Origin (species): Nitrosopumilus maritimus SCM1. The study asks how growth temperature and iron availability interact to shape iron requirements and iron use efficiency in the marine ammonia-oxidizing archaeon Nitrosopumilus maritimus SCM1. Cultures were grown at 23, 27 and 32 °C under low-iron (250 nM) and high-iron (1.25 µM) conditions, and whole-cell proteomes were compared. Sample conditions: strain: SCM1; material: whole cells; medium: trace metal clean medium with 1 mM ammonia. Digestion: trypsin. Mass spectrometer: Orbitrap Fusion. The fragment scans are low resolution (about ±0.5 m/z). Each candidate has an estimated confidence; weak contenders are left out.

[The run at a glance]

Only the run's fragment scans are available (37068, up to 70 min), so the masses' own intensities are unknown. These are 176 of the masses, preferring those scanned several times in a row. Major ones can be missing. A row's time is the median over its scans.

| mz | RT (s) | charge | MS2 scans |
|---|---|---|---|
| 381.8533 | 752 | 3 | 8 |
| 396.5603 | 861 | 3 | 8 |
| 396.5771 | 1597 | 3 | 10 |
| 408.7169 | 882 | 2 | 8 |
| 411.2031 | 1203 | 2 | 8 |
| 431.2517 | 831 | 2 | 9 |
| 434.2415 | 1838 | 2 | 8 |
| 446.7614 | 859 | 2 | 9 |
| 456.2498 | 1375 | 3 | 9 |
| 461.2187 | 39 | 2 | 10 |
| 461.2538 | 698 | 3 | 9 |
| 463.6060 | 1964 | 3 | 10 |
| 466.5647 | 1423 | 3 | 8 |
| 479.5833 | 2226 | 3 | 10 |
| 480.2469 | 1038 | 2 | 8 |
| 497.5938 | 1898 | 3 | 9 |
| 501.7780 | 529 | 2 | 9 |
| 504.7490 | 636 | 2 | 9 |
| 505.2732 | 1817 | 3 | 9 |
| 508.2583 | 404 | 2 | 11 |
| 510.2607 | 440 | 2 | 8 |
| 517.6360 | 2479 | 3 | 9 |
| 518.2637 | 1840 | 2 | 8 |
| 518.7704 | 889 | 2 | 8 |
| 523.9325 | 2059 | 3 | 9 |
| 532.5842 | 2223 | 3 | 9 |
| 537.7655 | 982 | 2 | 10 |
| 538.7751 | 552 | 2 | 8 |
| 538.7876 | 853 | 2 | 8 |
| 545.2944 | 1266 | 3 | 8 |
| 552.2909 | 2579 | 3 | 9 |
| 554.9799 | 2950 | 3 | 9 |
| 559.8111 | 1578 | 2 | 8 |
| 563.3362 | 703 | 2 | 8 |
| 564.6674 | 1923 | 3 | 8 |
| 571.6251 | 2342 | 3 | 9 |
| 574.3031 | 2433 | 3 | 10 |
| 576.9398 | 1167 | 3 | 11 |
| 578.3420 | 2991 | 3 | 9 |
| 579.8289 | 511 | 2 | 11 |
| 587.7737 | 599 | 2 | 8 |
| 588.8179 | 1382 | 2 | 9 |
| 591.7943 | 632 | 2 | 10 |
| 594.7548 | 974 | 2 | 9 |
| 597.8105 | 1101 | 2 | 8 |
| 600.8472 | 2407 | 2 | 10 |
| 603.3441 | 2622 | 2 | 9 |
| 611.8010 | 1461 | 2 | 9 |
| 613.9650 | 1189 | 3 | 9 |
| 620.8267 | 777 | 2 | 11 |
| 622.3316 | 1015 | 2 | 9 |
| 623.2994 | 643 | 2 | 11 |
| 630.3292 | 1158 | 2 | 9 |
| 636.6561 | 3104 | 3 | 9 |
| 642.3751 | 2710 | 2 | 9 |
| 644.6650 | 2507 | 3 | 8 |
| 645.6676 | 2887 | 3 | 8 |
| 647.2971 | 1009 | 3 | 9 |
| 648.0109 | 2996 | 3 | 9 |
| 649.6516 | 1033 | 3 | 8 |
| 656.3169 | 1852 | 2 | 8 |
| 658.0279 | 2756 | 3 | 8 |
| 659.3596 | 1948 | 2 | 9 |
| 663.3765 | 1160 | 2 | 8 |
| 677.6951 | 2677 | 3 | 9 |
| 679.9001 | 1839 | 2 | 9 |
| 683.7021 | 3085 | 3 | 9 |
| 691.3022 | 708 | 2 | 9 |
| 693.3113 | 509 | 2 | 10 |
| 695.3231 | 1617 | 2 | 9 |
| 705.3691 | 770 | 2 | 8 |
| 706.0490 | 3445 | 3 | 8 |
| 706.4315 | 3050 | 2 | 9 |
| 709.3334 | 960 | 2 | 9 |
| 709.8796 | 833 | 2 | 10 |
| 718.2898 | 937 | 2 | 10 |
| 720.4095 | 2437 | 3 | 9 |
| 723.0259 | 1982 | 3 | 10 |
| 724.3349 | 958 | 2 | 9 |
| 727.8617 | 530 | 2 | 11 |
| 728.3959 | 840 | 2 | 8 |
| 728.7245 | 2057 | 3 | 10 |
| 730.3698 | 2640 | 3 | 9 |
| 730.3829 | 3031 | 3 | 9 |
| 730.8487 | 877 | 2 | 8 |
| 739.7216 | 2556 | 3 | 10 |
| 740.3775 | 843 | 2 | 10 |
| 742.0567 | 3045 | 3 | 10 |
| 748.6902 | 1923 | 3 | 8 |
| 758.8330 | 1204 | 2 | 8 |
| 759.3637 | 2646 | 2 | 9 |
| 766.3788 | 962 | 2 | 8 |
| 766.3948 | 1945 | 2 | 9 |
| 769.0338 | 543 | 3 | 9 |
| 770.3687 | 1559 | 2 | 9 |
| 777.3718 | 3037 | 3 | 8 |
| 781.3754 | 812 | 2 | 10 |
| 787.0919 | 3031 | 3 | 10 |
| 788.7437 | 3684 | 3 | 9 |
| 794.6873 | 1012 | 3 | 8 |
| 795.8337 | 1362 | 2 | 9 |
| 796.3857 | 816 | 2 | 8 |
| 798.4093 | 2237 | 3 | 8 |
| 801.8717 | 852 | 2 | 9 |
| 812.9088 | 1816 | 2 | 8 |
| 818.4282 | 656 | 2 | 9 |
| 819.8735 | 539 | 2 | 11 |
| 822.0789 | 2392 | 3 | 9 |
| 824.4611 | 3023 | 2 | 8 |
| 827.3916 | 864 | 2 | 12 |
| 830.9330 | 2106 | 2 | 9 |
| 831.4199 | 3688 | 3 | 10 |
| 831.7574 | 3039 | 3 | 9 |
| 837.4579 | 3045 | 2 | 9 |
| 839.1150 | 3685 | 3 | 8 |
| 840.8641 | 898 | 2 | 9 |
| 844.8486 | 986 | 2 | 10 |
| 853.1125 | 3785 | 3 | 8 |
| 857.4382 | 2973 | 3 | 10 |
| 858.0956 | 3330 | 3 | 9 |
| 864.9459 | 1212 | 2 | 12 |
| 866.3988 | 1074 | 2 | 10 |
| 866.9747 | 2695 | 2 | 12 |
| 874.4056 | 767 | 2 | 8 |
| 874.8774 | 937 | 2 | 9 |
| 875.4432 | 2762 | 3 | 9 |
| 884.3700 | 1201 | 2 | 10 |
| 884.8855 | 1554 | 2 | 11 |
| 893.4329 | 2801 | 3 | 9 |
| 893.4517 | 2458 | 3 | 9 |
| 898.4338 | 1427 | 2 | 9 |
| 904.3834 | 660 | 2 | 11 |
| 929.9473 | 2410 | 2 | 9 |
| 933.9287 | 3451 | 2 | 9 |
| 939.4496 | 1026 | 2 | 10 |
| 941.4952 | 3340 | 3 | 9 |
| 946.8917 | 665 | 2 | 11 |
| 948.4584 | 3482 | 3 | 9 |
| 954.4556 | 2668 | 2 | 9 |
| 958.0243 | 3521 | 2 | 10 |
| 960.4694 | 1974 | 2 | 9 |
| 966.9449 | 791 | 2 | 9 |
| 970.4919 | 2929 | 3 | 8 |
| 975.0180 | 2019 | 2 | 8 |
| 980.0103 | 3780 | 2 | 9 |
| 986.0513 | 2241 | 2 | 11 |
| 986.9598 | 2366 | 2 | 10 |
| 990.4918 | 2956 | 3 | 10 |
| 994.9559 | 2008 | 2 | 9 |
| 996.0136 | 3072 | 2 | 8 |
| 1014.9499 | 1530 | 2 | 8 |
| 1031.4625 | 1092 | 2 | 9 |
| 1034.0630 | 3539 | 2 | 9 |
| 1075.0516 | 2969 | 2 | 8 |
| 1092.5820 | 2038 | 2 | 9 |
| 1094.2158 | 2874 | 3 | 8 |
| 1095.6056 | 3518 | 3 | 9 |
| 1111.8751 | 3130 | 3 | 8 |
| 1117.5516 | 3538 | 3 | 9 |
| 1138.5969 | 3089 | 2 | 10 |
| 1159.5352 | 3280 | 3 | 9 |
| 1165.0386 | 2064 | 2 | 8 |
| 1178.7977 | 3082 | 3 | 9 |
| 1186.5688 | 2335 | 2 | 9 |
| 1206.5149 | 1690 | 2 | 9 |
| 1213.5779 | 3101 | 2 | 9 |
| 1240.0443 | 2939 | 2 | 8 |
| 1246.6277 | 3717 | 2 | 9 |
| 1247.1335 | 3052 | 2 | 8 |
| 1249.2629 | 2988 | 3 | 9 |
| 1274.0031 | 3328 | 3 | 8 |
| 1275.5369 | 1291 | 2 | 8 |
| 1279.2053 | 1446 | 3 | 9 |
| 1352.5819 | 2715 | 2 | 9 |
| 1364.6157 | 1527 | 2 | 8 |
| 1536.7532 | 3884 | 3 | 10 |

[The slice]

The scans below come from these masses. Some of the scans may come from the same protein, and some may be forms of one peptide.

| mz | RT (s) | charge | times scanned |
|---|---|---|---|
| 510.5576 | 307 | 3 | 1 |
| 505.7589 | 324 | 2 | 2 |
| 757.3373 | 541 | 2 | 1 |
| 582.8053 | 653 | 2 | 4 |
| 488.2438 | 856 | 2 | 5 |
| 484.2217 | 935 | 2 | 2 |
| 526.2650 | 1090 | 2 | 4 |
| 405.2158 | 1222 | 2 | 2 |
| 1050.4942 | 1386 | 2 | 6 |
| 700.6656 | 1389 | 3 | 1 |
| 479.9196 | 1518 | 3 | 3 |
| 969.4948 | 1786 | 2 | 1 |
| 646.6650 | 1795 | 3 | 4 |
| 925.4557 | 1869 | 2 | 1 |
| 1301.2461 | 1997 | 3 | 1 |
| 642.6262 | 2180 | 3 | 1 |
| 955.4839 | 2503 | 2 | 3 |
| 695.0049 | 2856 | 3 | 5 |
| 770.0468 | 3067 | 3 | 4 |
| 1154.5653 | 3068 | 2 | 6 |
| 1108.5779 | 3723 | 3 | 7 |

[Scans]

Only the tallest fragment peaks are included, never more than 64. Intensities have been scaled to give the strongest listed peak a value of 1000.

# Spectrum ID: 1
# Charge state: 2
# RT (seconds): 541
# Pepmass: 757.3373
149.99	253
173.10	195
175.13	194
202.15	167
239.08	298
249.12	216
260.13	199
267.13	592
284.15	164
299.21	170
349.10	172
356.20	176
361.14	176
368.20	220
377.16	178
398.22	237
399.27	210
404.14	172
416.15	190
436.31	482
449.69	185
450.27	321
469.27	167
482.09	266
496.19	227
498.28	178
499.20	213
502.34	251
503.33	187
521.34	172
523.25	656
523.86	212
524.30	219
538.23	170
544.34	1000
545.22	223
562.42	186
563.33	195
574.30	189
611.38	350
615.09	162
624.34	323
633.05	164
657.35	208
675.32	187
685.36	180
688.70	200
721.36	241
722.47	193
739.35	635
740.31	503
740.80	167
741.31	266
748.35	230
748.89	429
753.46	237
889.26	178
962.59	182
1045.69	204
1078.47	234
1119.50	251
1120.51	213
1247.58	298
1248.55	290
Fragment annotation:
m/z 175.13: y1 +R
m/z 436.31: y4 +GFG
m/z 753.46: y7 +MAD
m/z 1119.50: y11
m/z 1247.58: y12 +Q
m/z 267.13: b2 +HE
m/z 624.34: b6
m/z 1078.47: b10
m/z 361.14: y3-H2O
m/z 249.12: b2-H2O
m/z 377.16: b3-H2O
m/z 239.08: a2
m/z 748.35: prec-H2O++
m/z 1120.51: y11 13C
m/z 1248.55: y12 13C
Sequence: HEQSAAHMADGFGR (prob. 0.99)
From: Acetolactate synthase (Nmar_1072, A9A4J0)

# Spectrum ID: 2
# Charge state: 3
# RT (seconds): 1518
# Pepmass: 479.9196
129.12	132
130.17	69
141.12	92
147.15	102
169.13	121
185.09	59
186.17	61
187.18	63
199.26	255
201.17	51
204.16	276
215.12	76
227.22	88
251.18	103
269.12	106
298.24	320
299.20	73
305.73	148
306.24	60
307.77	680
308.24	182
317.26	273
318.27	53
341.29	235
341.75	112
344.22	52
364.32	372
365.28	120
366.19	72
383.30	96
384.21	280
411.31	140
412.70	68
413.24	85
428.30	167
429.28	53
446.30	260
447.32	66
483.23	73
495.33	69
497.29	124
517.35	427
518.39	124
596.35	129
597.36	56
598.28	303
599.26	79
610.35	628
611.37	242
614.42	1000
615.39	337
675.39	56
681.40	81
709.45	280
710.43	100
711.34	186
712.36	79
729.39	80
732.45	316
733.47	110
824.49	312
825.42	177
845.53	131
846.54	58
Fragment annotation:
m/z 147.15: y1 +K
m/z 204.16: y2 +G
m/z 317.26: y3 +I
m/z 446.30: y4 +E
m/z 517.35: y5 +A
m/z 614.42: y6 +P
m/z 307.77: y6++
m/z 729.39: y7 +D
m/z 227.22: b2 +II
m/z 364.32: b3 +H
m/z 495.33: b4 +M
m/z 610.35: b5 +D
m/z 305.73: b5++
m/z 709.45: b6 +V
m/z 824.49: b7 +D
m/z 412.70: b7++
m/z 129.12: y1-H2O
m/z 186.17: y2-H2O
m/z 187.18: y2-NH3
m/z 428.30: y4-H2O
m/z 596.35: y6-H2O
m/z 199.26: a2
m/z 447.32: y4 13C
m/z 518.39: y5 13C
m/z 597.36: y6-H2O 13C
m/z 611.37: b5 13C
m/z 615.39: y6 13C
m/z 710.43: b6 13C
m/z 825.42: b7 13C
Sequence: IIHMDVDPAEIGK (prob. 0.99)
From: Acetolactate synthase (Nmar_1072, A9A4J0)

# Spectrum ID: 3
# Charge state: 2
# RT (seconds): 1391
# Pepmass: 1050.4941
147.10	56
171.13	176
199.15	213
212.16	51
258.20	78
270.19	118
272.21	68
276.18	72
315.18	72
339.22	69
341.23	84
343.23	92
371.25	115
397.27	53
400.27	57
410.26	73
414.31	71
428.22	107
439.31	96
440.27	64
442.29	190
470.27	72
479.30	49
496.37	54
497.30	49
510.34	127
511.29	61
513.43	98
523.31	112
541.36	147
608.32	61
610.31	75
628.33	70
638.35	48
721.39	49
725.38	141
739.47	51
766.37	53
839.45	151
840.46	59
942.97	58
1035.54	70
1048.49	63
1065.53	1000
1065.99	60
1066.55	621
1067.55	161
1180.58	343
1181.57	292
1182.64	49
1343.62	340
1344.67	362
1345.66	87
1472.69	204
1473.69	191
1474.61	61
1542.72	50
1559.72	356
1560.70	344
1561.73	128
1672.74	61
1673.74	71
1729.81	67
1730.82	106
Fragment annotation:
m/z 147.10: y1 +K
m/z 276.18: y2 +E
m/z 439.31: y3 +Y
m/z 510.34: y4 +A
m/z 638.35: y5 +Q
m/z 725.38: y6 +S
m/z 839.45: y7 +N
m/z 1065.53: y9 +PE
m/z 1180.58: y10 +D
m/z 1343.62: y11 +Y
m/z 1472.69: y12 +E
m/z 1559.72: y13 +S
m/z 1672.74: y14 +L
m/z 1729.81: y15 +G
m/z 199.15: b2 +VV
m/z 270.19: b3 +A
m/z 371.25: b4 +T
m/z 428.22: b5 +G
m/z 541.36: b6 +L
m/z 628.33: b7 +S
m/z 1035.54: b10 +EYD
m/z 258.20: y2-H2O
m/z 1048.49: y9-NH3
m/z 1542.72: y13-NH3
m/z 410.26: b5-H2O
m/z 523.31: b6-H2O
m/z 610.31: b7-H2O
m/z 739.47: b8-H2O
m/z 171.13: a2
m/z 343.23: a4
m/z 400.27: a5
m/z 513.43: a6
m/z 840.46: y7 13C
m/z 1181.57: y10 13C
m/z 1473.69: y12 13C
m/z 1560.70: y13 13C
m/z 1673.74: y14 13C
Sequence: VVATGLSEYDPENSQAYEK (prob. 0.99)
From: Periplasmic solute binding protein (Nmar_0328, A9A440)

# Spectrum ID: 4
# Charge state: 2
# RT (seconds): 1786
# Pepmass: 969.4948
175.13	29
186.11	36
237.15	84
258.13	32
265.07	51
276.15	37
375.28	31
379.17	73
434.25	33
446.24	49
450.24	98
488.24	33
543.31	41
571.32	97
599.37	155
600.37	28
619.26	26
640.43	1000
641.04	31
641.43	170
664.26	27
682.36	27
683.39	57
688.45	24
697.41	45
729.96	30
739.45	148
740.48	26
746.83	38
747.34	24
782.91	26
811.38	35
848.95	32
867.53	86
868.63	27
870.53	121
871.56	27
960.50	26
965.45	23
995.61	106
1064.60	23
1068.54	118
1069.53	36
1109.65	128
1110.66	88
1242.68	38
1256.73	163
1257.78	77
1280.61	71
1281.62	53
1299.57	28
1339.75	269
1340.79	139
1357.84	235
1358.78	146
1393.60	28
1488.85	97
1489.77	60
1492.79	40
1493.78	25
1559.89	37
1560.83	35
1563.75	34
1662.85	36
Fragment annotation:
m/z 276.15: y2 +EK
m/z 375.28: y3 +V
m/z 446.24: y4 +A
m/z 870.53: y8
m/z 1242.68: y11 +WAD
m/z 1339.75: y12 +P
m/z 848.95: y15++ +GYH
m/z 599.37: b5
m/z 1068.54: b9
m/z 1280.61: b11 +PD
m/z 1393.60: b12 +I
m/z 697.41: b12++
m/z 1492.79: b13 +V
m/z 1563.75: b14 +A
m/z 1662.85: b15 +V
m/z 258.13: y2-H2O
m/z 640.43: y6-H2O
m/z 729.96: y13-H2O++
m/z 434.25: a4
m/z 571.32: a5
m/z 960.50: prec-H2O++
m/z 600.37: b5 13C
m/z 871.56: y8 13C
m/z 1069.53: b9 13C
m/z 1281.62: b11 13C
m/z 1340.79: y12 13C
m/z 1493.78: b13 13C
Sequence: IQGYHPWADPDIVAVEK (prob. 0.99)
From: Acetolactate synthase (Nmar_1072, A9A4J0)

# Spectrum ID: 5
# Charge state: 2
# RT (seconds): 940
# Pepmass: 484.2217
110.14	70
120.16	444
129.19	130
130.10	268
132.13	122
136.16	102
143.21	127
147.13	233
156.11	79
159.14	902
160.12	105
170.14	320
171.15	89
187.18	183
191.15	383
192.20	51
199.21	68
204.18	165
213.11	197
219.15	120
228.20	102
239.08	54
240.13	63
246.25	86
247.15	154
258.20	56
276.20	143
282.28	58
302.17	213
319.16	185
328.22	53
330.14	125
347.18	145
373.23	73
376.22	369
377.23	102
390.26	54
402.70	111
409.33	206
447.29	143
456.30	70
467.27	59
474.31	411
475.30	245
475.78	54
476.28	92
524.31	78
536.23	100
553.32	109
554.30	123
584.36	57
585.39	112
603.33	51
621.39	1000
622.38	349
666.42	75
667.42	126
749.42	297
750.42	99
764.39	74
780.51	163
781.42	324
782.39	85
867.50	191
Fragment annotation:
m/z 147.13: y1 +K
m/z 246.25: y2 +V
m/z 409.33: y3 +Y
m/z 524.31: y4 +D
m/z 621.39: y5 +P
m/z 781.42: y6 +C[Carbamidomethyl]
m/z 347.18: b2 +WC[Carbamidomethyl]
m/z 129.19: y1-H2O
m/z 130.10: y1-NH3
m/z 228.20: y2-H2O
m/z 603.33: y5-H2O
m/z 764.39: y6-NH3
m/z 319.16: a2
m/z 136.16: imm. Y
m/z 622.38: y5 13C
m/z 782.39: y6 13C
Sequence: WC[Carbamidomethyl]PDYVK (prob. 0.99)
From: Acetolactate synthase (Nmar_1072, A9A4J0)

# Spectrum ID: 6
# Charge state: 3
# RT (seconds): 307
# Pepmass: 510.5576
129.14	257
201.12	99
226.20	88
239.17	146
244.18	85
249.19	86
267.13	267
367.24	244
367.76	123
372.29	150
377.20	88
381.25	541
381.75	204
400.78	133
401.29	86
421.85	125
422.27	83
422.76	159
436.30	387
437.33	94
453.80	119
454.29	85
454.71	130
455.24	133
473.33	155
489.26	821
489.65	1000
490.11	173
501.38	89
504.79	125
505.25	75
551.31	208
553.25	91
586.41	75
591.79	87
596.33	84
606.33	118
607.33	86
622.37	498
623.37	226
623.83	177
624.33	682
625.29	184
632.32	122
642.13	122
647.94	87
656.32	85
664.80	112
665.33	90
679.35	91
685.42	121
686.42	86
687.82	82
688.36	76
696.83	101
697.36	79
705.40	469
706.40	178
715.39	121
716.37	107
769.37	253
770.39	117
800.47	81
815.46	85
Against scan 1, this peptide measures about 15.99 Da heavier. The peaks in common include that scan's b2, b6 and y4. Moved by the same mass: that scan's y7 to 769.37.
Fragment annotation:
m/z 436.30: y4
m/z 551.31: y5 +D
m/z 622.37: y6 +A
m/z 769.37: y7 +M[Oxidation]
m/z 453.80: y8++ +H
m/z 489.65: y9++ +A
m/z 632.32: y12++ +QSA
m/z 696.83: y13++ +E
m/z 267.13: b2 +HE
m/z 553.25: b5 +QSA
m/z 624.33: b6 +A
m/z 381.25: b7++ +H
m/z 454.71: b8++ +M[Oxidation]
m/z 249.19: b2-H2O
m/z 377.20: b3-H2O
m/z 606.33: b6-H2O
m/z 239.17: a2
m/z 367.24: a3
m/z 596.33: a6
m/z 504.79: prec-H2O+++
m/z 437.33: y4 13C
m/z 623.37: y6 13C
m/z 625.29: b6 13C
m/z 770.39: y7 13C
Sequence: HEQSAAHM[Oxidation]ADGFGR (prob. 0.99)
From: Acetolactate synthase (Nmar_1072, A9A4J0)

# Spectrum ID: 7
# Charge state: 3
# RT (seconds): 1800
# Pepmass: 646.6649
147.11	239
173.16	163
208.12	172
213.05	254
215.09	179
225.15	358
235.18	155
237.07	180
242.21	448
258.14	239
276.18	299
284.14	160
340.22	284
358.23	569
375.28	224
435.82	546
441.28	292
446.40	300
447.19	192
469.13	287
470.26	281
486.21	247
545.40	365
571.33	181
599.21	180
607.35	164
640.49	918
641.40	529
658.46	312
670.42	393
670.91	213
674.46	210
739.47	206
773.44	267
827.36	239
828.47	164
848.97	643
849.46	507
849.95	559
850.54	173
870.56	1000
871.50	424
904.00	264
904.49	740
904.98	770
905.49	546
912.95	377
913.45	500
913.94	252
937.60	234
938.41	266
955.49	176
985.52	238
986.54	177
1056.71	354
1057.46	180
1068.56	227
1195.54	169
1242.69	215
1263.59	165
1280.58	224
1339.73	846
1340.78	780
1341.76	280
The same neutral mass as scan 4, in a different charge state and at about the same time. Recurring here: scan 4's b11, y2, y3, y4, y8, y11, y12 and y15++.
Fragment annotation:
m/z 147.11: y1 +K
m/z 276.18: y2 +E
m/z 375.28: y3 +V
m/z 446.40: y4 +A
m/z 545.40: y5 +V
m/z 658.46: y6 +I
m/z 870.56: y8 +PD
m/z 435.82: y8++
m/z 985.52: y9 +D
m/z 1056.71: y10 +A
m/z 1242.69: y11 +W
m/z 1339.73: y12 +P
m/z 670.42: y12++
m/z 848.97: y15++ +GYH
m/z 913.45: y16++ +Q
m/z 242.21: b2 +IQ
m/z 599.21: b5 +GYH
m/z 1068.56: b9
m/z 1280.58: b11 +PD
m/z 258.14: y2-H2O
m/z 358.23: y3-NH3
m/z 904.00: y16-H2O++
m/z 225.15: b2-NH3
m/z 1263.59: b11-NH3
m/z 571.33: a5
m/z 773.44: y7 or b14-H2O++
m/z 871.50: y8 13C
m/z 986.54: y9 13C
m/z 1340.78: y12 13C
Sequence: IQGYHPWADPDIVAVEK (prob. 0.99)
From: Acetolactate synthase (Nmar_1072, A9A4J0)

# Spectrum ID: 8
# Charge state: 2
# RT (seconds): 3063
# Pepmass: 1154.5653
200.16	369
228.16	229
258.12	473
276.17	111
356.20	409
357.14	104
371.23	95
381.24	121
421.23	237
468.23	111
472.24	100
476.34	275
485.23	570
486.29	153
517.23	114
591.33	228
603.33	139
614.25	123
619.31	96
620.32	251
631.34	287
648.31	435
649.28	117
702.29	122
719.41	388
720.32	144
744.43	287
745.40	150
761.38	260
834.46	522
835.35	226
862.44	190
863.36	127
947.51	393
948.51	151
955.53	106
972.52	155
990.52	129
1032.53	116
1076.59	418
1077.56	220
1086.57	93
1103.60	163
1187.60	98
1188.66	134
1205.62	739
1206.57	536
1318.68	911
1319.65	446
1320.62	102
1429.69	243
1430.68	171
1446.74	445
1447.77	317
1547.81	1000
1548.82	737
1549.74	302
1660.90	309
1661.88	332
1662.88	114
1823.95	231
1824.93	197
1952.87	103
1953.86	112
Fragment annotation:
m/z 276.17: y2 +EK
m/z 476.34: y4 +SL
m/z 591.33: y5 +D
m/z 719.41: y6 +Q
m/z 834.46: y7 +D
m/z 947.51: y8 +L
m/z 1076.59: y9 +E
m/z 1205.62: y10 +E
m/z 603.33: y10++
m/z 1318.68: y11 +L
m/z 1446.74: y12 +Q
m/z 1547.81: y13 +T
m/z 1660.90: y14 +L
m/z 1823.95: y15 +Y
m/z 1952.87: y16 +E
m/z 228.16: b2 +NL
m/z 356.20: b3 +Q
m/z 485.23: b4 +E
m/z 648.31: b5 +Y
m/z 761.38: b6 +L
m/z 862.44: b7 +T
m/z 990.52: b8 +Q
m/z 1103.60: b9 +L
m/z 371.23: y3-H2O
m/z 702.29: y6-NH3
m/z 1187.60: y10-H2O
m/z 1188.66: y10-NH3
m/z 1429.69: y12-NH3
m/z 468.23: b4-NH3
m/z 631.34: b5-NH3
m/z 744.43: b6-NH3
m/z 972.52: b8-H2O
m/z 1086.57: b9-NH3
m/z 200.16: a2
m/z 620.32: a5
m/z 357.14: b3 13C
m/z 486.29: b4 13C
m/z 649.28: b5 13C
m/z 720.32: y6 13C
m/z 745.40: b6-NH3 13C
m/z 835.35: y7 13C
m/z 863.36: b7 13C
m/z 948.51: y8 13C
m/z 1077.56: y9 13C
m/z 1206.57: y10 13C
m/z 1319.65: y11 13C
m/z 1430.68: y12-NH3 13C
m/z 1447.77: y12 13C
m/z 1548.82: y13 13C
m/z 1661.88: y14 13C
m/z 1824.93: y15 13C
m/z 1953.86: y16 13C
Sequence: NLQEYLTQLEELDQDSLEK (prob. 0.99)
From: Periplasmic solute binding protein (Nmar_0328, A9A440)

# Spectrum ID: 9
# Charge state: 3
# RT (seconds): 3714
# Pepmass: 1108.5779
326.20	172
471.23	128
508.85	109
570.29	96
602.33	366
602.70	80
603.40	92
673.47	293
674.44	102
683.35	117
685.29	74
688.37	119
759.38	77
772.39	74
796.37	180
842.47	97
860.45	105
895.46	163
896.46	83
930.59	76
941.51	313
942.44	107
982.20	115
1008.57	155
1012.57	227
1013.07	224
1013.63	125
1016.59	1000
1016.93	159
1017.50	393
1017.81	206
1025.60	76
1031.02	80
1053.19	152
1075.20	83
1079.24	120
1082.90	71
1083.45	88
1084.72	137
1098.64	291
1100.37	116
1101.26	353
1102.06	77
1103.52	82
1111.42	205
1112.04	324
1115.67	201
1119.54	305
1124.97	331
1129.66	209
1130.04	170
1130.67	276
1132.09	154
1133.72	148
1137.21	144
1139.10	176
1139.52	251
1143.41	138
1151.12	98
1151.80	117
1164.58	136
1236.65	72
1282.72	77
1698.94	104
Fragment annotation:
m/z 602.33: y6
m/z 673.47: y7 +A
m/z 772.39: y8 +V
m/z 1016.59: y10 +PF
m/z 508.85: y10++
m/z 1129.66: y11 +L
m/z 1698.94: y16
m/z 1012.57: y19++ +PID
m/z 688.37: b7
m/z 759.38: b8 +A
m/z 860.45: b9 +T
m/z 842.47: b9-H2O
m/z 941.51: b10-H2O
m/z 1282.72: b13-H2O
m/z 982.20: b19-H2O++
m/z 674.44: y7 13C
m/z 942.44: b10-H2O 13C
Sequence: DALSSDVATVIDIPIDPEEDVLPFVAPGTSLK (prob. 0.90)
From: Acetolactate synthase (Nmar_1072, A9A4J0)

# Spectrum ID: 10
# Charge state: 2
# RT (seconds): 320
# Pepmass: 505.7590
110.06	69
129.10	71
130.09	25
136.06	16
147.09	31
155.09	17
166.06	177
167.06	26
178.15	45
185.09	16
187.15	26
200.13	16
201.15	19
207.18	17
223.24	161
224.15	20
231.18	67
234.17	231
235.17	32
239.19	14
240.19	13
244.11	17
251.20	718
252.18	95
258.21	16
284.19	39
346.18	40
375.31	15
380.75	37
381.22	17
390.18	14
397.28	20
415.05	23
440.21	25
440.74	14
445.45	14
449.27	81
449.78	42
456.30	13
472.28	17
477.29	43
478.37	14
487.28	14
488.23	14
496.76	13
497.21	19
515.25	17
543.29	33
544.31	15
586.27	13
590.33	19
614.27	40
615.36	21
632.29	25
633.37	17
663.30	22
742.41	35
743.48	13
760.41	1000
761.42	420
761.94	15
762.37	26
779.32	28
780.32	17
Fragment annotation:
m/z 147.09: y1 +K
m/z 346.18: y4 +GAA
m/z 477.29: y5 +M
m/z 663.30: y7 +GE
m/z 760.41: y8 +P
m/z 380.75: y8++
m/z 449.27: y9++ +H
m/z 251.20: b2 +LH
m/z 129.10: y1-H2O
m/z 742.41: y8-H2O
m/z 234.17: b2-NH3
m/z 223.24: a2
m/z 110.06: imm. H
m/z 478.37: y5 13C
m/z 743.48: y8-H2O 13C
m/z 761.42: y8 13C
Sequence: LHPGEMGAAK (prob. 0.99)
From: Acetolactate synthase (Nmar_1072, A9A4J0)

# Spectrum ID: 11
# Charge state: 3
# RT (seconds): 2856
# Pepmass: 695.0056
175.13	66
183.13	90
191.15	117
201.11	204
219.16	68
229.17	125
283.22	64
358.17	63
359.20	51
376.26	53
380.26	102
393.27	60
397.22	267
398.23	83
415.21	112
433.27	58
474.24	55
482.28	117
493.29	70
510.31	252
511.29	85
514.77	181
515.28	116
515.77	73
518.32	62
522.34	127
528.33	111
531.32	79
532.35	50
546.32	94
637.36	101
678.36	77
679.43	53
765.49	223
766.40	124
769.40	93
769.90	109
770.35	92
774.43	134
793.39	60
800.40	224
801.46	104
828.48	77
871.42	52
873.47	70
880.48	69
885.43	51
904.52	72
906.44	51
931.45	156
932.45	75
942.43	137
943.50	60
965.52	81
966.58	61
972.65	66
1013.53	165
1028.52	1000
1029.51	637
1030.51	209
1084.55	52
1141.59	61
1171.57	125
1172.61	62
Fragment annotation:
m/z 175.13: y1 +R
m/z 393.27: y3 +FA
m/z 522.34: y4 +E
m/z 637.36: y5 +D
m/z 800.40: y6 +Y
m/z 931.45: y7 +M
m/z 1028.52: y8 +P
m/z 514.77: y8++
m/z 1141.59: y9 +L
m/z 769.40: y14++
m/z 229.17: b2 +EV
m/z 433.27: b4 +FG
m/z 546.32: b5 +L
m/z 828.48: b9
m/z 942.43: b10 +N
m/z 358.17: b3-H2O
m/z 201.11: a2
m/z 518.32: a5
m/z 415.21: b4-H2O or b9++
m/z 528.33: b5-H2O or b11++
m/z 801.46: y6 13C
m/z 932.45: y7 13C
m/z 943.50: b10 13C
m/z 1029.51: y8 13C
Sequence: EVFGLPGGANLPMYDEFAR (prob. 0.99)
From: Acetolactate synthase (Nmar_1072, A9A4J0)

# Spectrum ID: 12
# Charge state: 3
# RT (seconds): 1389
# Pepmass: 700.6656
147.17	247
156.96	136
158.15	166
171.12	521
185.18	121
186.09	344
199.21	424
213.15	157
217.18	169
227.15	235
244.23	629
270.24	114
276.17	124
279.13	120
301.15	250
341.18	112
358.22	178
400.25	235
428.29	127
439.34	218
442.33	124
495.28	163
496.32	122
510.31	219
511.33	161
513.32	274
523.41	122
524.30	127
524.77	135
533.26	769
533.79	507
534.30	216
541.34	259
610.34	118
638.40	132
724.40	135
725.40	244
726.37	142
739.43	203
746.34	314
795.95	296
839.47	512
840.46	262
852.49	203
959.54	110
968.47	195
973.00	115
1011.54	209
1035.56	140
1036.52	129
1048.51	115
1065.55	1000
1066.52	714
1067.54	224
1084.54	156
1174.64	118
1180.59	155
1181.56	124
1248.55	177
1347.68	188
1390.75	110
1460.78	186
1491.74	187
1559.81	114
Same neutral mass as scan 3, at another charge and at about the same time. Recurring here: scan 3's y3, y4, y5, y6, y7, y9, y10 and y13.
Fragment annotation:
m/z 147.17: y1 +K
m/z 276.17: y2 +E
m/z 439.34: y3 +Y
m/z 510.31: y4 +A
m/z 638.40: y5 +Q
m/z 725.40: y6 +S
m/z 839.47: y7 +N
m/z 968.47: y8 +E
m/z 1065.55: y9 +P
m/z 533.26: y9++
m/z 1180.59: y10 +D
m/z 1559.81: y13 +SEY
m/z 199.21: b2 +VV
m/z 270.24: b3 +A
m/z 186.09: b4++ +T
m/z 428.29: b5 +G
m/z 541.34: b6 +L
m/z 1035.56: b10
m/z 795.95: b15++
m/z 1048.51: y9-NH3
m/z 523.41: b6-H2O
m/z 610.34: b7-H2O
m/z 739.43: b8-H2O
m/z 171.12: a2
m/z 726.37: y6 13C
m/z 840.46: y7 13C
m/z 1066.52: y9 13C
m/z 1181.56: y10 13C
Sequence: VVATGLSEYDPENSQAYEK (prob. 0.99)
From: Periplasmic solute binding protein (Nmar_0328, A9A440)

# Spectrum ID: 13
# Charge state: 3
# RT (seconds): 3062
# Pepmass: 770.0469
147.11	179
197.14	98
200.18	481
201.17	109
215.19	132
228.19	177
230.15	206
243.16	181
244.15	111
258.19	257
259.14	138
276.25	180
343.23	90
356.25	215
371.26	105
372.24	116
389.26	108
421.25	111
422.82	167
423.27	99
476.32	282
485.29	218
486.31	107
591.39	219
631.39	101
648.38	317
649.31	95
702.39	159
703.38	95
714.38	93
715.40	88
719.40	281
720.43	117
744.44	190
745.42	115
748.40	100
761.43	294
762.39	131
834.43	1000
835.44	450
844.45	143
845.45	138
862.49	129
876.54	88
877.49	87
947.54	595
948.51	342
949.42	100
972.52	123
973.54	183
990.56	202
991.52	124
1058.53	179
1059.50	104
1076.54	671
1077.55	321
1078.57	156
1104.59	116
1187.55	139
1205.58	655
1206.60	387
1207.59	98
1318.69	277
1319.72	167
Same neutral mass as scan 8, in a different charge state and at about the same time. The peaks in common include scan 8's y4, y5, y6, y7, y8, y9, y10 and y11.
Fragment annotation:
m/z 147.11: y1 +K
m/z 276.25: y2 +E
m/z 389.26: y3 +L
m/z 476.32: y4 +S
m/z 591.39: y5 +D
m/z 719.40: y6 +Q
m/z 834.43: y7 +D
m/z 947.54: y8 +L
m/z 1076.54: y9 +E
m/z 1205.58: y10 +E
m/z 1318.69: y11 +L
m/z 228.19: b2 +NL
m/z 356.25: b3 +Q
m/z 485.29: b4 +E
m/z 648.38: b5 +Y
m/z 761.43: b6 +L
m/z 862.49: b7 +T
m/z 990.56: b8 +Q
m/z 258.19: y2-H2O
m/z 371.26: y3-H2O
m/z 372.24: y3-NH3
m/z 702.39: y6-NH3
m/z 1058.53: y9-H2O
m/z 1187.55: y10-H2O
m/z 744.44: b6-NH3
m/z 844.45: b7-H2O
m/z 972.52: b8-H2O
m/z 973.54: b8-NH3
m/z 200.18: a2
m/z 649.31: b5 13C
m/z 703.38: y6-NH3 13C
m/z 720.43: y6 13C
m/z 745.42: b6-NH3 13C
m/z 762.39: b6 13C
m/z 835.44: y7 13C
m/z 948.51: y8 13C
m/z 991.52: b8 13C
m/z 1059.50: y9-H2O 13C
m/z 1077.55: y9 13C
m/z 1206.60: y10 13C
m/z 1319.72: y11 13C
Sequence: NLQEYLTQLEELDQDSLEK (prob. 0.99)
From: Periplasmic solute binding protein (Nmar_0328, A9A440)

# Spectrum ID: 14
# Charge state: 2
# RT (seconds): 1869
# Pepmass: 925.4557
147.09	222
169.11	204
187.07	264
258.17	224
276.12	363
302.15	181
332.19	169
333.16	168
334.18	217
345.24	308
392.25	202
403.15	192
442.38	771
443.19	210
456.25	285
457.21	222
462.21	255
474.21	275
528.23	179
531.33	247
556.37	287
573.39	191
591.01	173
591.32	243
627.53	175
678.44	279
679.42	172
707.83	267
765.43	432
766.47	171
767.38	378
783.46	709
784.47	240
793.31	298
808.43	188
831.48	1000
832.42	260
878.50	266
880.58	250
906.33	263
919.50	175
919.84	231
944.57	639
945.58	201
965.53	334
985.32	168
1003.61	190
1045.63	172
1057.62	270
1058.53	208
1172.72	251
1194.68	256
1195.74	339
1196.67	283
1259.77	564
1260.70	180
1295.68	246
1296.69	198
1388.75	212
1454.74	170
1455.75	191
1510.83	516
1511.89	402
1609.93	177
Fragment annotation:
m/z 147.09: y1 +K
m/z 345.24: y3 +VV
m/z 442.38: y4 +P
m/z 556.37: y5 +N
m/z 627.53: y6 +A
m/z 831.48: y8 +GM[Oxidation]
m/z 944.57: y9 +I
m/z 1057.62: y10 +I
m/z 1172.72: y11 +D
m/z 1259.77: y12 +S
m/z 1388.75: y13 +E
m/z 187.07: b2 +DA
m/z 334.18: b3 +F
m/z 462.21: b4 +Q
m/z 591.32: b5 +E
m/z 793.31: b7 +SD
m/z 906.33: b8 +I
m/z 169.11: b2-H2O
m/z 573.39: b5-H2O
m/z 443.19: y4 13C
m/z 832.42: y8 13C
m/z 945.58: y9 13C
m/z 1260.70: y12 13C
Sequence: DAFQESDIIGM[Oxidation]ANPVVK (prob. 0.99)
From: Acetolactate synthase (Nmar_1072, A9A4J0)

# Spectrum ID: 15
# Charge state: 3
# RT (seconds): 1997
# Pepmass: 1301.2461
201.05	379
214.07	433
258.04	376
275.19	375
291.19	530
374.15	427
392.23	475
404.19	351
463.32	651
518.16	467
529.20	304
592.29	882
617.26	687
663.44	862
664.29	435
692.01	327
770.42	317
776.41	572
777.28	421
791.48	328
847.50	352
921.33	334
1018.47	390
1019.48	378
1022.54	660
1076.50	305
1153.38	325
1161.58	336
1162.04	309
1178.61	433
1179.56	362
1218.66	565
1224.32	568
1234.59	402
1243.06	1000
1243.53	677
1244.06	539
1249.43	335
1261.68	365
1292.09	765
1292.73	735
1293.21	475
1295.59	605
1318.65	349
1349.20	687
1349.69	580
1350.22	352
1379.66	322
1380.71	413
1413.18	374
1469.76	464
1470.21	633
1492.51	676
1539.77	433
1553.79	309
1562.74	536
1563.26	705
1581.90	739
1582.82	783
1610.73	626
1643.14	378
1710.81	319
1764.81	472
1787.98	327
Fragment annotation: no assignments
Sequence: no confident match

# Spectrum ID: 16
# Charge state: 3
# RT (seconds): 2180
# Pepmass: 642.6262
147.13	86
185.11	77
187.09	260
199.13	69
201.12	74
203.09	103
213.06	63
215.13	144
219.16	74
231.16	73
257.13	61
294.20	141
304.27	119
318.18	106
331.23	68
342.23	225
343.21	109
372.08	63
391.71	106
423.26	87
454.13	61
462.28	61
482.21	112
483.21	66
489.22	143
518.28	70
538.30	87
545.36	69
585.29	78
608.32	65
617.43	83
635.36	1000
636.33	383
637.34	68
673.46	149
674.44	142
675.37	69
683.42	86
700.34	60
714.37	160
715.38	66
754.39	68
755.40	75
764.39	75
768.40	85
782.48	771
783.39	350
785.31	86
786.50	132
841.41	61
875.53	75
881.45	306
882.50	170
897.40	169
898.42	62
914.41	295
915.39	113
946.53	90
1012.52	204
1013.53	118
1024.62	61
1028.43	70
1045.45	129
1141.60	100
Fragment annotation:
m/z 147.13: y1 +K
m/z 294.20: y2 +F
m/z 423.26: y3 +E
m/z 538.30: y4 +D
m/z 635.36: y5 +P
m/z 318.18: y5++
m/z 782.48: y6 +F
m/z 391.71: y6++
m/z 881.45: y7 +V
m/z 1012.52: y8 +M
m/z 1141.60: y9 +E
m/z 215.13: b2 +DV
m/z 585.29: b5 +QQN
m/z 714.37: b6 +E
m/z 785.31: b7 +A
m/z 914.41: b8 +E
m/z 1045.45: b9 +M
m/z 764.39: y6-H2O
m/z 454.13: b4-NH3
m/z 768.40: b7-NH3
m/z 1028.43: b9-NH3
m/z 187.09: a2
m/z 636.33: y5 13C
m/z 715.38: b6 13C
m/z 783.39: y6 13C
m/z 882.50: y7 13C
m/z 915.39: b8 13C
m/z 1013.53: y8 13C
Sequence: DVQQNEAEMVFPDEFK (prob. 0.99)
From: Acetolactate synthase (Nmar_1072, A9A4J0)

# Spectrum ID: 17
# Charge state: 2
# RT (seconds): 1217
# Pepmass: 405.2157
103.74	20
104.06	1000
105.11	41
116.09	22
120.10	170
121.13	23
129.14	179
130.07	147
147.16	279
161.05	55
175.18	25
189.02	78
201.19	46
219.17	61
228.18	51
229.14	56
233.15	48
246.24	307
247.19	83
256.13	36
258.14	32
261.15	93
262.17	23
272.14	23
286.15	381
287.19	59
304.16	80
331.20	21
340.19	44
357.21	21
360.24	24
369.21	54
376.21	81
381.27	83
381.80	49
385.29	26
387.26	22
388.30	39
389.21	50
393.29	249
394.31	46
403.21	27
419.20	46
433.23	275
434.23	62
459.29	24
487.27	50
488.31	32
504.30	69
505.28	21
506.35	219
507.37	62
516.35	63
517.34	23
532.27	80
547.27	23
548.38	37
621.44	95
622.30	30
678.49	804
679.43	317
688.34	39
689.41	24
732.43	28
Fragment annotation:
m/z 147.16: y1 +K
m/z 246.24: y2 +V
m/z 393.29: y3 +F
m/z 506.35: y4 +I
m/z 621.44: y5 +D
m/z 678.49: y6 +G
m/z 189.02: b2 +MG
m/z 304.16: b3 +D
m/z 129.14: y1-H2O
m/z 228.18: y2-H2O
m/z 376.21: y3-NH3
m/z 286.15: b3-H2O
m/z 161.05: a2
m/z 389.21: a4
m/z 120.10: imm. F
m/z 394.31: y3 13C
m/z 507.37: y4 13C
m/z 622.30: y5 13C
m/z 679.43: y6 13C
Sequence: MGDIFVK (prob. 0.99)
From: Periplasmic solute binding protein (Nmar_0328, A9A440)

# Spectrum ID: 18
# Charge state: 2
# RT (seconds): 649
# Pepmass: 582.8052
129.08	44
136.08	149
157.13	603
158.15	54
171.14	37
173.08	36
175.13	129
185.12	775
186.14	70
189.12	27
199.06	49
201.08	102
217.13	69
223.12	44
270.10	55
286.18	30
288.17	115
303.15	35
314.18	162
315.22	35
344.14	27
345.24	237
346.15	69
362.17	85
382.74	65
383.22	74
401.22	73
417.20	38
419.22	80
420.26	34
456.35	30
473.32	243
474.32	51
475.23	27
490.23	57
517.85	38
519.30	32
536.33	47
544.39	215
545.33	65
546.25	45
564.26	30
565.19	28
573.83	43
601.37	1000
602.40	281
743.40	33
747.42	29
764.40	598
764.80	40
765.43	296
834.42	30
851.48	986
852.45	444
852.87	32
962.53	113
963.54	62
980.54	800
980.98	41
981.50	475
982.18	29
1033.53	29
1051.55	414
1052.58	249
Fragment annotation:
m/z 175.13: y1 +R
m/z 288.17: y2 +I
m/z 345.24: y3 +G
m/z 473.32: y4 +Q
m/z 544.39: y5 +A
m/z 601.37: y6 +G
m/z 764.40: y7 +Y
m/z 382.74: y7++
m/z 851.48: y8 +S
m/z 980.54: y9 +E
m/z 1051.55: y10 +A
m/z 185.12: b2 +LA
m/z 314.18: b3 +E
m/z 401.22: b4 +S
m/z 564.26: b5 +Y
m/z 456.35: y4-NH3
m/z 747.42: y7-NH3
m/z 834.42: y8-NH3
m/z 1033.53: y10-H2O
m/z 383.22: b4-H2O
m/z 286.18: a3
m/z 536.33: a5
m/z 157.13: a2 or y1-H2O
m/z 962.53: y9-H2O or a10
m/z 573.83: prec-H2O++
m/z 136.08: imm. Y
m/z 474.32: y4 13C
m/z 545.33: y5 13C
m/z 602.40: y6 13C
m/z 852.45: y8 13C
m/z 1052.58: y10 13C
Sequence: LAESYGAQGIR (prob. 0.99)
From: Acetolactate synthase (Nmar_1072, A9A4J0)

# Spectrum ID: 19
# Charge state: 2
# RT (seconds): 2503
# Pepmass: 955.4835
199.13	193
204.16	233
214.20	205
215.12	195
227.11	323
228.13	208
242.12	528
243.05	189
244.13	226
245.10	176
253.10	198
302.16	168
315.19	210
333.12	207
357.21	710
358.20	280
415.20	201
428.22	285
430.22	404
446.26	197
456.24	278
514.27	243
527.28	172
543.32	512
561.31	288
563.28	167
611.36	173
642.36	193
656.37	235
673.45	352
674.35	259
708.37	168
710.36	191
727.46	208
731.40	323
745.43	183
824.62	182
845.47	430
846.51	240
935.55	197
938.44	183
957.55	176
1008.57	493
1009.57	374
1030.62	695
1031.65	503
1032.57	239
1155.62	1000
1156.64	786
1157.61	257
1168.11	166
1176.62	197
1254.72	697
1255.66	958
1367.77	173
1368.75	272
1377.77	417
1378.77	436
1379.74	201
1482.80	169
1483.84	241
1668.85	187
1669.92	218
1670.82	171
Fragment annotation:
m/z 204.16: y2 +GK
m/z 333.12: y3 +E
m/z 446.26: y4 +L
m/z 561.31: y5 +D
m/z 674.35: y6 +L
m/z 731.40: y7 +G
m/z 845.47: y8 +N
m/z 1008.57: y9 +Y
m/z 1155.62: y10 +F
m/z 1254.72: y11 +V
m/z 1367.77: y12 +I
m/z 1482.80: y13 +D
m/z 1668.85: y15 +DA
m/z 242.12: b2 +LQ
m/z 357.21: b3 +D
m/z 428.22: b4 +A
m/z 543.32: b5 +D
m/z 656.37: b6 +I
m/z 315.19: y3-H2O
m/z 214.20: a2
m/z 727.46: a7
m/z 846.51: y8 13C
m/z 1009.57: y9 13C
m/z 1156.64: y10 13C
m/z 1669.92: y15 13C
Sequence: LQDADIVFYNGLDLEGK (prob. 0.99)
From: Periplasmic solute binding protein (Nmar_0328, A9A440)

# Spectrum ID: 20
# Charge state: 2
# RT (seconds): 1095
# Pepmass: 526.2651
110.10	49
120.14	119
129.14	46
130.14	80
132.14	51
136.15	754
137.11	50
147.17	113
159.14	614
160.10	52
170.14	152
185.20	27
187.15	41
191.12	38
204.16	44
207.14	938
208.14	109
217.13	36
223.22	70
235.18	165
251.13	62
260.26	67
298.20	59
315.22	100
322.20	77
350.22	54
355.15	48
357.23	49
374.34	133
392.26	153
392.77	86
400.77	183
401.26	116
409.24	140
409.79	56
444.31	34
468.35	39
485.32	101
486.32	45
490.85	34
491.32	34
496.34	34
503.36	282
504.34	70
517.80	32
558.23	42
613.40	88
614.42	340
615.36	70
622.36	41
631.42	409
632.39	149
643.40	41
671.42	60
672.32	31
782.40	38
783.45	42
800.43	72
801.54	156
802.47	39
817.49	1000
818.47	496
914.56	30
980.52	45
Fragment annotation:
m/z 147.17: y1 +K
m/z 260.26: y2 +L
m/z 374.34: y3 +N
m/z 503.36: y4 +E
m/z 631.42: y5 +Q
m/z 817.49: y6 +W
m/z 409.24: y6++
m/z 980.52: y7 +Y
m/z 490.85: y7++
m/z 235.18: b2 +AY
m/z 129.14: y1-H2O
m/z 130.14: y1-NH3
m/z 357.23: y3-NH3
m/z 485.32: y4-H2O
m/z 613.40: y5-H2O
m/z 614.42: y5-NH3
m/z 800.43: y6-NH3
m/z 217.13: b2-H2O
m/z 207.14: a2
m/z 136.15: imm. Y
m/z 159.14: imm. W
m/z 504.34: y4 13C
m/z 615.36: y5-NH3 13C
m/z 632.39: y5 13C
m/z 818.47: y6 13C
Sequence: AYWQENLK (prob. 0.99)
From: Acetolactate synthase (Nmar_1072, A9A4J0)

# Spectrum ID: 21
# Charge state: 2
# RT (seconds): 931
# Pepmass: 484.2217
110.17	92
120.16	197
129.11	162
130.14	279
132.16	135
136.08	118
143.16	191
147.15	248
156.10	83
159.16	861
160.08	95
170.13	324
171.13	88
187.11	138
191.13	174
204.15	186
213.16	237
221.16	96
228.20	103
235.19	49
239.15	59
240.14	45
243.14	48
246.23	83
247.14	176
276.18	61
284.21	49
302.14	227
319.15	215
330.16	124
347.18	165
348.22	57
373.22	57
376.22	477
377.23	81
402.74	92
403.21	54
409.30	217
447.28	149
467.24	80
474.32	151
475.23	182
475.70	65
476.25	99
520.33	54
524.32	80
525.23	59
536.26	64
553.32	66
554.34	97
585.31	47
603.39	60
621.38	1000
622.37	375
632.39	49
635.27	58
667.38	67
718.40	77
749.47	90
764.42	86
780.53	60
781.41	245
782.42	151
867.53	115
Same precursor as scan 5 and at about the same time. Recurring here: that scan's b2, y1, y2, y3, y4, y5 and y6.
Fragment annotation:
m/z 147.15: y1 +K
m/z 246.23: y2 +V
m/z 409.30: y3 +Y
m/z 524.32: y4 +D
m/z 621.38: y5 +P
m/z 781.41: y6 +C[Carbamidomethyl]
m/z 347.18: b2 +WC[Carbamidomethyl]
m/z 129.11: y1-H2O
m/z 130.14: y1-NH3
m/z 228.20: y2-H2O
m/z 603.39: y5-H2O
m/z 764.42: y6-NH3
m/z 319.15: a2
m/z 475.23: prec-H2O++
m/z 136.08: imm. Y
m/z 622.37: y5 13C
m/z 782.42: y6 13C
Sequence: WC[Carbamidomethyl]PDYVK (prob. 0.99)
From: Acetolactate synthase (Nmar_1072, A9A4J0)

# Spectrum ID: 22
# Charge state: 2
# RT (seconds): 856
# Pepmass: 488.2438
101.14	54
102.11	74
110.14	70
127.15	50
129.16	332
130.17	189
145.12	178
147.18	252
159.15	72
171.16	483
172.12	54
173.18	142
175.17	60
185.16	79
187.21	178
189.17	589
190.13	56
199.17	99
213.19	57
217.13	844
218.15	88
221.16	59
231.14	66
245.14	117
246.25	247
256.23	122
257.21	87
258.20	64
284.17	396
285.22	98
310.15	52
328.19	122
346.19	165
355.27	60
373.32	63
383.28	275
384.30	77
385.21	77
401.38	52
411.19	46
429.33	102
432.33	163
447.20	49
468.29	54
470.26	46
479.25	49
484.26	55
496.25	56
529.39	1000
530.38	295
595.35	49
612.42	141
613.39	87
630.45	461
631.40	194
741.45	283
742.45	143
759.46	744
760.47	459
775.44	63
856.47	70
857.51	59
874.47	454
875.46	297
Fragment annotation:
m/z 147.18: y1 +K
m/z 246.25: y2 +V
m/z 432.33: y3 +W
m/z 529.39: y4 +P
m/z 630.45: y5 +T
m/z 759.46: y6 +E
m/z 874.47: y7 +D
m/z 217.13: b2 +TD
m/z 346.19: b3 +E
m/z 447.20: b4 +T
m/z 129.16: y1-H2O
m/z 612.42: y5-H2O
m/z 741.45: y6-H2O
m/z 856.47: y7-H2O
m/z 199.17: b2-H2O
m/z 328.19: b3-H2O
m/z 189.17: a2
m/z 479.25: prec-H2O++
m/z 159.15: imm. W
m/z 530.38: y4 13C
m/z 631.40: y5 13C
m/z 760.47: y6 13C
m/z 875.46: y7 13C
Sequence: TDETPWVK (prob. 0.99)
From: Acetolactate synthase (Nmar_1072, A9A4J0)

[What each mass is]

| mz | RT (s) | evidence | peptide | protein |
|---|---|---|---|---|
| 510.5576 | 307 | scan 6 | HEQSAAHM[Oxidation]ADGFGR | Acetolactate synthase (A9A4J0) |
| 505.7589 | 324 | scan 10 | LHPGEMGAAK | Acetolactate synthase (A9A4J0) |
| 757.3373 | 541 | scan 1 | HEQSAAHMADGFGR | Acetolactate synthase (A9A4J0) |
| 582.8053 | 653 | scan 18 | LAESYGAQGIR | Acetolactate synthase (A9A4J0) |
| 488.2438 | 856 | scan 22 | TDETPWVK | Acetolactate synthase (A9A4J0) |
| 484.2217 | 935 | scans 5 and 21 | WC[Carbamidomethyl]PDYVK | Acetolactate synthase (A9A4J0) |
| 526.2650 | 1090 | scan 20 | AYWQENLK | Acetolactate synthase (A9A4J0) |
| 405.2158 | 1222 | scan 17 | MGDIFVK | Periplasmic solute binding protein (A9A440) |
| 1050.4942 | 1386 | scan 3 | VVATGLSEYDPENSQAYEK | Periplasmic solute binding protein (A9A440) |
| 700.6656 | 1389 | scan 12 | VVATGLSEYDPENSQAYEK | Periplasmic solute binding protein (A9A440) |
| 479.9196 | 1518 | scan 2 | IIHMDVDPAEIGK | Acetolactate synthase (A9A4J0) |
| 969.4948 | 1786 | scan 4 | IQGYHPWADPDIVAVEK | Acetolactate synthase (A9A4J0) |
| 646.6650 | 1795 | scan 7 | IQGYHPWADPDIVAVEK | Acetolactate synthase (A9A4J0) |
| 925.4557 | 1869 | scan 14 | DAFQESDIIGM[Oxidation]ANPVVK | Acetolactate synthase (A9A4J0) |
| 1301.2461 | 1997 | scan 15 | no label | - |
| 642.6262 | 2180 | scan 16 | DVQQNEAEMVFPDEFK | Acetolactate synthase (A9A4J0) |
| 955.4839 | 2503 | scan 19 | LQDADIVFYNGLDLEGK | Periplasmic solute binding protein (A9A440) |
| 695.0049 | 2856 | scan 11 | EVFGLPGGANLPMYDEFAR | Acetolactate synthase (A9A4J0) |
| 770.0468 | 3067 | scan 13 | NLQEYLTQLEELDQDSLEK | Periplasmic solute binding protein (A9A440) |
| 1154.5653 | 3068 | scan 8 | NLQEYLTQLEELDQDSLEK | Periplasmic solute binding protein (A9A440) |
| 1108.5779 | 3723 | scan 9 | DALSSDVATVIDIPIDPEEDVLPFVAPGTSLK | Acetolactate synthase (A9A4J0) |

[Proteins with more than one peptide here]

- Scans 1, 2, 4, 5, 6, 7, 9, 10, 11, 14, 16, 18, 20, 21 and 22: 12 peptides of Acetolactate synthase (Nmar_1072, A9A4J0). These scans cover residues 24-42, 52-65, 113-129, 166-198, 300-312, 343-350, 357-374, 499-516 and 529-560 of its 566 residues.
- Scans 3, 8, 12, 13, 17 and 19: 4 peptides of Periplasmic solute binding protein (Nmar_0328, A9A440). These scans cover residues 94-117 and 163-200 of its 323 residues.